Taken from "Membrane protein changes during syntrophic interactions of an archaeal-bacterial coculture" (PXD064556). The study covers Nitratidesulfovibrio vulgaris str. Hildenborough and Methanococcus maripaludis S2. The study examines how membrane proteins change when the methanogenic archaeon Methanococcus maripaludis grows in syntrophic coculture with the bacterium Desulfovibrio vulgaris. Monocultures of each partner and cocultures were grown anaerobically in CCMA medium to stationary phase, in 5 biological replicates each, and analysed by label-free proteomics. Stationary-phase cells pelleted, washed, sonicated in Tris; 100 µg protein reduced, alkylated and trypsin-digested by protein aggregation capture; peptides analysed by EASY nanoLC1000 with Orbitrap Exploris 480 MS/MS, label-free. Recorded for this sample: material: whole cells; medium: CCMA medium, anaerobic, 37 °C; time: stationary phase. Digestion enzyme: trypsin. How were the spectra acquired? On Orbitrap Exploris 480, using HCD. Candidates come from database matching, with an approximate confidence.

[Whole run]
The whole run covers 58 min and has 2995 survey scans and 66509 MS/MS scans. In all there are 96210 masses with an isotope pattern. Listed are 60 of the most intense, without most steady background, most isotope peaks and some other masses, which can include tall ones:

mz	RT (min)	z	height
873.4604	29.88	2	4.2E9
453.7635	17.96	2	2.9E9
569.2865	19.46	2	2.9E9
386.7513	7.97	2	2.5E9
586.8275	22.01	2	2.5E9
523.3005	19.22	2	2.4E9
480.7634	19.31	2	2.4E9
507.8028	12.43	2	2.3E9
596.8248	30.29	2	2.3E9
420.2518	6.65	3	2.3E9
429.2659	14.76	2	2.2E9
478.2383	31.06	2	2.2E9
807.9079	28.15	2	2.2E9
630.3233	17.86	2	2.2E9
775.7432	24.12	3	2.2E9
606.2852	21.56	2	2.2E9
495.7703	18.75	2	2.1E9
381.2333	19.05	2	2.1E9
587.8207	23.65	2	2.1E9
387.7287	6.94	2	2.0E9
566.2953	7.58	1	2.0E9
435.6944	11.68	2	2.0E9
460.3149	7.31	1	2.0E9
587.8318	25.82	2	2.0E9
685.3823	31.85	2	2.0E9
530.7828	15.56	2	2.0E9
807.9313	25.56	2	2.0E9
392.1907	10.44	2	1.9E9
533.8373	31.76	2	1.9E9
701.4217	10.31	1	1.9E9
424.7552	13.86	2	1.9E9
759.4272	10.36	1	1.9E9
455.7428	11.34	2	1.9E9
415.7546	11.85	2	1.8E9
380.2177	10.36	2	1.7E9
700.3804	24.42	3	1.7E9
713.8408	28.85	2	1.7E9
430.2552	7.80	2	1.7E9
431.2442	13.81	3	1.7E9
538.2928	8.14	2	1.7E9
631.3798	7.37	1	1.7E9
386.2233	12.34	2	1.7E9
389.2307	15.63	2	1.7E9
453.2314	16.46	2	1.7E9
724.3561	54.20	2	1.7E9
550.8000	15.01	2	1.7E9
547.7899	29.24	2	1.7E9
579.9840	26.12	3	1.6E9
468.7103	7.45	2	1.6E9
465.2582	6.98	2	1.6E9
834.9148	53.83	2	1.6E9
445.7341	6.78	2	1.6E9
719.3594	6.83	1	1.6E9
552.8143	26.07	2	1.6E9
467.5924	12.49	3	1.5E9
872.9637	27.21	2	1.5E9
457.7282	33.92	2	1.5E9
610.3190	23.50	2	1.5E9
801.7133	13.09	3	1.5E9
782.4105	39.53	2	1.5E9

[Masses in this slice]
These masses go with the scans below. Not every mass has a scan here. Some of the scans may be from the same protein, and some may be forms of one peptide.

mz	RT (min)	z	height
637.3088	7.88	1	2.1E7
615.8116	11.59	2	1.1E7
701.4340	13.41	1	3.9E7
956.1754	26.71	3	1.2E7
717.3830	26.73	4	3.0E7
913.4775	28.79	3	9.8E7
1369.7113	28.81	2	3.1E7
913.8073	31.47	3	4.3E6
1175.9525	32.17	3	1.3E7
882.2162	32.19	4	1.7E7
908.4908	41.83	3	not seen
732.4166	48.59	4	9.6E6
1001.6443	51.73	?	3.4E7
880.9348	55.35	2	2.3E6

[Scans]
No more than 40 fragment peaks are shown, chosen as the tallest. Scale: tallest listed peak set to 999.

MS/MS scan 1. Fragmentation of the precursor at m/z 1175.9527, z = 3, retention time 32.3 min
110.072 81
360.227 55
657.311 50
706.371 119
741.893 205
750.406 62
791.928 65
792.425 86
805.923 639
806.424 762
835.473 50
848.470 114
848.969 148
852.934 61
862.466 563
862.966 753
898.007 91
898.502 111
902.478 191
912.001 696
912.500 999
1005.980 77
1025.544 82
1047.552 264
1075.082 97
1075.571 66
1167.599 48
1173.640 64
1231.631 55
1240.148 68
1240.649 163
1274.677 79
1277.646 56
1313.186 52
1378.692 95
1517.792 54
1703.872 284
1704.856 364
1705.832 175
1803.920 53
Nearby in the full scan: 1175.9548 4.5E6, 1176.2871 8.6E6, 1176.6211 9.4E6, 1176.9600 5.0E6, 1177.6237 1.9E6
Identified fragments: y4 (360.227), y9 (835.473), y11 (1047.552), y13 (1277.646), y14 (1378.692), y17 (1703.872), b8 (902.478), b11 (1173.640), b12 (1274.677), b13++ (706.371), b14++ (741.893), b15++ (805.923), b16++ (862.466), b17++ (912.001), b23++ (1240.148), b23-NH3++ (1231.631), internal PEVTTE (657.311), immonium H (110.072), b15++ isotope (806.424), b16++ isotope (862.966), b17++ isotope (912.500), b23++ isotope (1240.649)
Putative IDs: {"AVFVVDRN(deam)GTITHAQIVPEVTTEPDYAGAIAAAK": "highly likely"}
Protein: Thiol peroxidase (tpX, Q72CQ5, Nitratidesulfovibrio vulgaris)

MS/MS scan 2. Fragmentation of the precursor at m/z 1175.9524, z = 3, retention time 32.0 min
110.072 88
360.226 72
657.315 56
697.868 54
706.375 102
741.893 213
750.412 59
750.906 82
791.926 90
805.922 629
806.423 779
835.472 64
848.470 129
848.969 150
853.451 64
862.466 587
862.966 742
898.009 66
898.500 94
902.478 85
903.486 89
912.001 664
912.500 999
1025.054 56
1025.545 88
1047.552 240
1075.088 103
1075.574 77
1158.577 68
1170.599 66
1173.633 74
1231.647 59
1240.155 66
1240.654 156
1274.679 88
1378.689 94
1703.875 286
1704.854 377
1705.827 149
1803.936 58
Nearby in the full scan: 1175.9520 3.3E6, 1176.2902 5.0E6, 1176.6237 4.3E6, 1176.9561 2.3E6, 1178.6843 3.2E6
Same precursor as scan 1 and at about the same time. The peaks in common include that scan's b15++, b16++, b17++, b23++, y4, y9, y11 and y14.
Identified fragments: y4 (360.226), y9 (835.472), y11 (1047.552), y14 (1378.689), b8 (902.478), b11 (1173.633), b12 (1274.679), b13++ (706.375), b14++ (741.893), b15++ (805.922), b16++ (862.466), b17++ (912.001), b19++ (1025.054), b23++ (1240.155), y12-H2O (1158.577), b13-NH3++ (697.868), b17-NH3++ (903.486), b23-NH3++ (1231.647), internal PEVTTE (657.315), immonium H (110.072), b15++ isotope (806.423), b16++ isotope (862.966), b17++ isotope (912.500), b23++ isotope (1240.654)
Putative IDs: {"AVFVVDRN(deam)GTITHAQIVPEVTTEPDYAGAIAAAK": "highly likely"}
Protein: Thiol peroxidase (tpX, Q72CQ5, Nitratidesulfovibrio vulgaris)

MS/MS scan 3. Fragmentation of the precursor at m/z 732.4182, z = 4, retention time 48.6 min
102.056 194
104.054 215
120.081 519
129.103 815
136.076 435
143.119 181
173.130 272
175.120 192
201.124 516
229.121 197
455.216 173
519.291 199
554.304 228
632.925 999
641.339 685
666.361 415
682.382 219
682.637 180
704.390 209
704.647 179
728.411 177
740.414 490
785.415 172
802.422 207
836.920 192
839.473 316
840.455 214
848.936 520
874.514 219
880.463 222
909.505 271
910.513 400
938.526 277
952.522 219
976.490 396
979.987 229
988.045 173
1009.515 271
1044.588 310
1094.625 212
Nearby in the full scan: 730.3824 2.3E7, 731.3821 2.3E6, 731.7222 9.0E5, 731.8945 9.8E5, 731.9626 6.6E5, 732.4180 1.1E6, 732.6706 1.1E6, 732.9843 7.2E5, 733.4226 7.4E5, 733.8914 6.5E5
Identified fragments: y1 (175.120), y4 (554.304), y5 (641.339), y6 (740.414), y7 (839.473), y8 (910.513), y23+++ (909.505), y23++++ (682.382), y24+++ (938.526), b2 (201.124), b16++ (952.522), b18++ (1044.588), a2 (173.130), immonium E (102.056), immonium Y (136.076), y23++++ isotope (682.637)
Putative IDs: {"ISYNELKELDKLKSELIAVVSHELR": "highly likely"}
Protein: histidine kinase (MMP1303, Q6LXP6, Methanococcus maripaludis)

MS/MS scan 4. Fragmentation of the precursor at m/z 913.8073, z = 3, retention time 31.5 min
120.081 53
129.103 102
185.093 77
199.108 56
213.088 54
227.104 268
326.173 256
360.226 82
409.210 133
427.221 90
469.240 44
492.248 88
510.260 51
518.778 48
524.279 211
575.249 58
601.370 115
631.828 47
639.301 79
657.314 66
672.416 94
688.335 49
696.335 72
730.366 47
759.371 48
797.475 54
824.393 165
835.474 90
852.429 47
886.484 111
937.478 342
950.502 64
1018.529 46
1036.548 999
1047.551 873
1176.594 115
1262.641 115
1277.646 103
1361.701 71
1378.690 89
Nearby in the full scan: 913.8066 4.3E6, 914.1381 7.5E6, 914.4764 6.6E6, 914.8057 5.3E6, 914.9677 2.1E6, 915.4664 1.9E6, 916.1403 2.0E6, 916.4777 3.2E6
Compared with scan 2, this peptide measures about 786.44 Da lighter. Shared peaks include that scan's y4, y9, y11 and y14. Shifted by that mass, divided by the ion's charge: that scan's b16++ to 469.240 (b9++ here), b17++ to 518.778 (b10++ here), b19++ to 631.828 (b12++ here).
Identified fragments: y4 (360.226), y7 (601.370), y9 (835.474), y10 (950.502), y11 (1047.551), y11++ (524.279), y12 (1176.594), y13 (1277.646), y14 (1378.690), y17++ (852.429), b7 (696.335), b8 (824.393), b9 (937.478), b9++ (469.240), b10 (1036.548), b10++ (518.778), b12 (1262.641), b12++ (631.828), b13 (1361.701), y1-H2O (129.103), b10-H2O (1018.529), b10-NH3++ (510.260), internal PD-CO (185.093), internal PE-CO (199.108), internal PD (213.088), internal PE (227.104), internal VPE (326.173), internal PEVT (427.221), internal PDYAGA (575.249), internal PEVTTE (657.314)
Putative IDs: {"N(deam)GTITHAQIVPEVTTEPDYAGAIAAAK": "highly likely"}
Protein: Thiol peroxidase (tpX, Q72CQ5, Nitratidesulfovibrio vulgaris)

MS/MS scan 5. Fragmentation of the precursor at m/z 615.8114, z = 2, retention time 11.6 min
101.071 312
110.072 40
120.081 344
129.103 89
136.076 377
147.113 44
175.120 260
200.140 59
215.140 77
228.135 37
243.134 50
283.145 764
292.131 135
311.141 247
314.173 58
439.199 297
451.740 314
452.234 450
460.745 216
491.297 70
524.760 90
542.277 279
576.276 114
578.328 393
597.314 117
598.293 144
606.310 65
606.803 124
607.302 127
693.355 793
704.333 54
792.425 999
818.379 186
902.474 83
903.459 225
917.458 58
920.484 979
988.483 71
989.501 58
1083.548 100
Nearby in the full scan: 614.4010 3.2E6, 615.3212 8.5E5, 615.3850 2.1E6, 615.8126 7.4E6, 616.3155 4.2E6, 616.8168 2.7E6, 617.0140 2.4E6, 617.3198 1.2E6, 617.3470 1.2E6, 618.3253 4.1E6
Identified fragments: y1 (175.120), y4 (491.297), y5 (578.328), y6 (693.355), y7 (792.425), y8 (920.484), y8++ (460.745), y9 (1083.548), y9++ (542.277), b2 (311.141), b3 (439.199), y8-H2O (902.474), y8-NH3 (903.459), y8-H2O++ (451.740), y8-NH3++ (452.234), a2 (283.145), p-H2O++ (606.803), p-NH3++ (607.302), internal QV-CO (200.140), internal QV (228.135), internal YQ (292.131), immonium Q (101.071), immonium F (120.081), immonium Y (136.076)
Putative IDs: {"FYQVDSSTKR": "almost certain"}
Protein: histidine kinase (MMP1303, Q6LXP6, Methanococcus maripaludis)

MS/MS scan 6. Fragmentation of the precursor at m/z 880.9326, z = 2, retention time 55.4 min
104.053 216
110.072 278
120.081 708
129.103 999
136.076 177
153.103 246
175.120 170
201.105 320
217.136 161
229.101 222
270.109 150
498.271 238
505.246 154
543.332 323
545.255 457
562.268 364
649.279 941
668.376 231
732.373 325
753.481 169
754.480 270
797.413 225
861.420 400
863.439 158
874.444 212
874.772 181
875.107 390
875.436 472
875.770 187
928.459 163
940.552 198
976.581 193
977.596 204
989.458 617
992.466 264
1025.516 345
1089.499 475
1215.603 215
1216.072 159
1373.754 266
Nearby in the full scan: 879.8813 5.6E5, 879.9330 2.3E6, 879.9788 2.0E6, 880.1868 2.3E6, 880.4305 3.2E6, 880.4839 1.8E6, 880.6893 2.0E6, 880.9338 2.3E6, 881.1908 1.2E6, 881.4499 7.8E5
Identified fragments: no assignments
Putative IDs: no reliable match

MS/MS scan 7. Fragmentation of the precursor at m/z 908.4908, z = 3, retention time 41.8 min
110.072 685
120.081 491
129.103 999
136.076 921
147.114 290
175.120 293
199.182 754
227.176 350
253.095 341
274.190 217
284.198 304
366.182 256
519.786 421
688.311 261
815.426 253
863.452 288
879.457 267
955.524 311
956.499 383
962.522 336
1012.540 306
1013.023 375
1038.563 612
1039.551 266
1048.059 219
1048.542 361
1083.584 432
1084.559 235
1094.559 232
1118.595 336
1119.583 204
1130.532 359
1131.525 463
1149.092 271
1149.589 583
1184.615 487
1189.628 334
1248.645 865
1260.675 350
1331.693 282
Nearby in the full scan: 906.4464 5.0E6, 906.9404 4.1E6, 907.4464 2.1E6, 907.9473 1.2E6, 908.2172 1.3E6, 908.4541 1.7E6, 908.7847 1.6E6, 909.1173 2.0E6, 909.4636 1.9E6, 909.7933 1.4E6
Identified fragments: y1 (147.114), y8 (863.452), y9 (962.522), y18++ (1012.540), y19++ (1048.059), y20++ (1083.584), y21++ (1149.092), y22++ (1184.615), y24++ (1248.645), b2 (227.176), b3 (284.198), y1-H2O (129.103), y19-NH3++ (1039.551), b16-H2O++ (815.426), a2 (199.182), immonium Y (136.076), y21++ isotope (1149.589)
Putative IDs: {"LLGAAMAADILNKDYSIVDTVKDASK via the M+1 peak": "highly likely"}
Protein: histidine kinase (MMP1303, Q6LXP6, Methanococcus maripaludis)

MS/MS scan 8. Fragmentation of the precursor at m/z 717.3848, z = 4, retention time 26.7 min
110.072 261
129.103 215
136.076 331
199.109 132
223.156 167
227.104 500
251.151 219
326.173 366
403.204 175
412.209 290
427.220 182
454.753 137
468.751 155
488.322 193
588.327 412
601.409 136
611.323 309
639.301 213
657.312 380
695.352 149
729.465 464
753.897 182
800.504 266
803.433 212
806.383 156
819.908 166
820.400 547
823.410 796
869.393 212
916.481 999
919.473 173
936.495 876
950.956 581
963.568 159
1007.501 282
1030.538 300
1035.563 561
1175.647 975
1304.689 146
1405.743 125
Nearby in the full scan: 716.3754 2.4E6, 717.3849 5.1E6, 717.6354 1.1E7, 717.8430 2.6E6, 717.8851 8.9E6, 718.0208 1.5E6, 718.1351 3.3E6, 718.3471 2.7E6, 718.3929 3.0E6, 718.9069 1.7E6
Identified fragments: y5 (488.322), y6 (601.409), y8 (729.465), y9 (800.504), y10 (963.568), y12 (1175.647), y12++ (588.327), y13 (1304.689), y14 (1405.743), y15++ (753.897), y16++ (803.433), y18++ (916.481), y18+++ (611.323), b7 (695.352), b8 (823.410), b8++ (412.209), b9 (936.495), b9++ (468.751), b10 (1035.563), y1-H2O (129.103), b8-NH3 (806.383), b8-H2O++ (403.204), b9-NH3 (919.473), internal PE-CO (199.109), internal PE (227.104), internal VPE (326.173), internal PEVT (427.220), internal PEVTTE (657.312), immonium H (110.072), immonium Y (136.076)
Putative IDs: {"NGTITHAQIVPEVTTEPDYAGAIAAAKK": "almost certain"}
Protein: Thiol peroxidase (tpX, Q72CQ5, Nitratidesulfovibrio vulgaris)

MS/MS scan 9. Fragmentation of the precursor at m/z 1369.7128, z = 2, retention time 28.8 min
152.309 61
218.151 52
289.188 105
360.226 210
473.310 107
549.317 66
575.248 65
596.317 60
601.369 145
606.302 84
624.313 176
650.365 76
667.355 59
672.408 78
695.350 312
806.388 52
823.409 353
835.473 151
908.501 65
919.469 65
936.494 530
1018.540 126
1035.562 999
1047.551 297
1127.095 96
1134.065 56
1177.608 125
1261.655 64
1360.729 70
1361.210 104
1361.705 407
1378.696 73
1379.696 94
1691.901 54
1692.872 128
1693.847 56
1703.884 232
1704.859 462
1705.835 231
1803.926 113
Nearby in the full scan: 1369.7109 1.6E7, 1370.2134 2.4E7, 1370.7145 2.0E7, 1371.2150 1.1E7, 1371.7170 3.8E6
Relative to scan 4, this peptide measures about 0.99 Da lighter. Recurring here: that scan's y4, y7, y9, y11 and y14. Shifted by that mass: scan 4's b7 to 695.350, b8 to 823.409, b9 to 936.494, b10 to 1035.562, b12 to 1261.655.
Identified fragments: y2 (218.151), y3 (289.188), y4 (360.226), y5 (473.310), y7 (601.369), y8 (672.408), y9 (835.473), y11 (1047.551), y14 (1378.696), b6 (624.313), b7 (695.350), b8 (823.409), b9 (936.494), b10 (1035.562), b12 (1261.655), b13 (1360.729), b6-H2O (606.302), b8-NH3 (806.388), b9-NH3 (919.469), b10-NH3 (1018.540), a6 (596.317), a7 (667.355), a9 (908.501), internal PDYAGA (575.248), y14 isotope (1379.696)
Putative IDs: {"NGTITHAQIVPEVTTEPDYAGAIAAAK": "almost certain"}
Protein: Thiol peroxidase (tpX, Q72CQ5, Nitratidesulfovibrio vulgaris)

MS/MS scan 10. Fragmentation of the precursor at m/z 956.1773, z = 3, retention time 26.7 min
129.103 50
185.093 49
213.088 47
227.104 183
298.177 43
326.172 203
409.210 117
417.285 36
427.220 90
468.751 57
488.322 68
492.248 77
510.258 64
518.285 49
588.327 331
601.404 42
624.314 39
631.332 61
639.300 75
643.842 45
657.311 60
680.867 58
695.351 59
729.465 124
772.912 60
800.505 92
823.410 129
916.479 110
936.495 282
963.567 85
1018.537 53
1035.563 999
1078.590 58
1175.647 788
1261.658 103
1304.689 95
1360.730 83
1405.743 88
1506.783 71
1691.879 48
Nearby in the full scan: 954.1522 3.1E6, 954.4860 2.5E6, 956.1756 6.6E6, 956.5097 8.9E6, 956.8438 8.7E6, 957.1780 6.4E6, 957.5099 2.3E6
The same neutral mass as scan 8, at another charge and at about the same time. The peaks in common include scan 8's y8, y9, y10, y12, y12++, y13, y14 and y18++.
Identified fragments: y4 (417.285), y5 (488.322), y6 (601.404), y8 (729.465), y9 (800.505), y10 (963.567), y11 (1078.590), y12 (1175.647), y12++ (588.327), y13 (1304.689), y14 (1405.743), y15 (1506.783), y18++ (916.479), b6 (624.314), b7 (695.351), b8 (823.410), b9 (936.495), b9++ (468.751), b10 (1035.563), b10++ (518.285), b12 (1261.658), b12++ (631.332), b13 (1360.730), b13++ (680.867), b16 (1691.879), y1-H2O (129.103), y13-H2O++ (643.842), b10-NH3 (1018.537), b15-H2O++ (772.912), internal PD-CO (185.093), internal PD (213.088), internal PE (227.104), internal VPE (326.172), internal PEVT (427.220), internal PEVTTE (657.311)
Putative IDs: {"NGTITHAQIVPEVTTEPDYAGAIAAAKK": "almost certain"}
Protein: Thiol peroxidase (tpX, Q72CQ5, Nitratidesulfovibrio vulgaris)

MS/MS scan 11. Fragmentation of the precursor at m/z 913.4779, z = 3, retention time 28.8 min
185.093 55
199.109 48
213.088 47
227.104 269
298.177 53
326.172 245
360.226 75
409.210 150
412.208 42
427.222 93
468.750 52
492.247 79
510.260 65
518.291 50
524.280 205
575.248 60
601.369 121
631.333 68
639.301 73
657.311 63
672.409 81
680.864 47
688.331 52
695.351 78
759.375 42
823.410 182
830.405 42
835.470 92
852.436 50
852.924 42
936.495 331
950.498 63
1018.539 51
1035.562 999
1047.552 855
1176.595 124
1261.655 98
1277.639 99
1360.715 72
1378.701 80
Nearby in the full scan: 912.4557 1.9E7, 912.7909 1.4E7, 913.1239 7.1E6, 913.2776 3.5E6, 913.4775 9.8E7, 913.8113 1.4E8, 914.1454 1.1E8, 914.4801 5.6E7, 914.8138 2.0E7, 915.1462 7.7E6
The same neutral mass as scan 9, at another charge and at about the same time. Recurring here: scan 9's b10, b12, y4, y7, y8, y9, y11 and y14.
Identified fragments: y4 (360.226), y7 (601.369), y8 (672.409), y9 (835.470), y10 (950.498), y11 (1047.552), y11++ (524.280), y12 (1176.595), y13 (1277.639), y14 (1378.701), y17++ (852.436), b7 (695.351), b8 (823.410), b8++ (412.208), b9 (936.495), b9++ (468.750), b10 (1035.562), b12 (1261.655), b12++ (631.333), b13++ (680.864), b10-NH3 (1018.539), internal PD-CO (185.093), internal PE-CO (199.109), internal PD (213.088), internal PE (227.104), internal VPE (326.172), internal PEVT (427.222), internal PDYAGA (575.248), internal PEVTTE (657.311)
Putative IDs: {"NGTITHAQIVPEVTTEPDYAGAIAAAK": "almost certain"}
Protein: Thiol peroxidase (tpX, Q72CQ5, Nitratidesulfovibrio vulgaris)

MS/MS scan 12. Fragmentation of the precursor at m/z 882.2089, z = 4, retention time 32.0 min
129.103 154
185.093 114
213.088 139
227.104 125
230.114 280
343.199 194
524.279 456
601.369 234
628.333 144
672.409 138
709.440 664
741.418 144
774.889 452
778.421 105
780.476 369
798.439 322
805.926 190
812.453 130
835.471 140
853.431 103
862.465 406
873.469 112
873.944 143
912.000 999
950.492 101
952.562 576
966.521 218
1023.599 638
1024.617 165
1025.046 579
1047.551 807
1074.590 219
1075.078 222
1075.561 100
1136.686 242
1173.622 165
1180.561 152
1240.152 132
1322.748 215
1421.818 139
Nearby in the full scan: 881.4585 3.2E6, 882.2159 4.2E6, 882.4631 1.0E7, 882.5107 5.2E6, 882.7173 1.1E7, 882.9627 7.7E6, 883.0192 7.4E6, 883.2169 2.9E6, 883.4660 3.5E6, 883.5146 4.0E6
The same neutral mass as scan 2, at another charge and at about the same time. Recurring here: scan 2's b11, b15++, b16++, b17++, b19++, b23++, y9 and y11.
Identified fragments: y7 (601.369), y8 (672.409), y9 (835.471), y10 (950.492), y11 (1047.551), y11++ (524.279), b11 (1173.622), b15++ (805.926), b16++ (862.465), b17++ (912.000), b19++ (1025.046), b20++ (1074.590), b23++ (1240.152), y1-H2O (129.103), y4-NH3 (343.199), internal PD-CO (185.093), internal PD (213.088), internal PE (227.104)
Putative IDs: {"AVFVVDRN(deam)GTITHAQIVPEVTTEPDYAGAIAAAK": "more likely than not"}
Protein: Thiol peroxidase (tpX, Q72CQ5, Nitratidesulfovibrio vulgaris), if the peptide is right

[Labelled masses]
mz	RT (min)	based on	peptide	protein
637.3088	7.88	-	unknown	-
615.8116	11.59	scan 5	FYQVDSSTKR	histidine kinase (Q6LXP6)
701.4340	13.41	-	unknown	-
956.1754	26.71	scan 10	NGTITHAQIVPEVTTEPDYAGAIAAAKK	tpX
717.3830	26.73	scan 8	NGTITHAQIVPEVTTEPDYAGAIAAAKK	tpX
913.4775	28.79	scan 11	NGTITHAQIVPEVTTEPDYAGAIAAAK	tpX
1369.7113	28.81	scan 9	NGTITHAQIVPEVTTEPDYAGAIAAAK	tpX
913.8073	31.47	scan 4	N(deam)GTITHAQIVPEVTTEPDYAGAIAAAK	tpX
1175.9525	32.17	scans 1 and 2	AVFVVDRN(deam)GTITHAQIVPEVTTEPDYAGAIAAAK	tpX
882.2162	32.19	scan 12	AVFVVDRN(deam)GTITHAQIVPEVTTEPDYAGAIAAAK (uncertain)	tpX, if the peptide is right
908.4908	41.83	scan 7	LLGAAMAADILNKDYSIVDTVKDASK via the M+1 peak	histidine kinase (Q6LXP6)
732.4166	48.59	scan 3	ISYNELKELDKLKSELIAVVSHELR	histidine kinase (Q6LXP6)
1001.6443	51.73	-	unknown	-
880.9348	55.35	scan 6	unknown	-

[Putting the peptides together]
- Scans 1, 2, 4, 8, 9, 10 and 11: 3 peptides of Thiol peroxidase (tpX, Q72CQ5, Nitratidesulfovibrio vulgaris). These scans cover residues 136-170 of its 172 residues. Scan 12 may belong here too.
- Scans 3, 5 and 7: 3 peptides of histidine kinase (MMP1303, Q6LXP6, Methanococcus maripaludis). These scans cover residues 201-226, 401-425 and 584-593 of its 639 residues.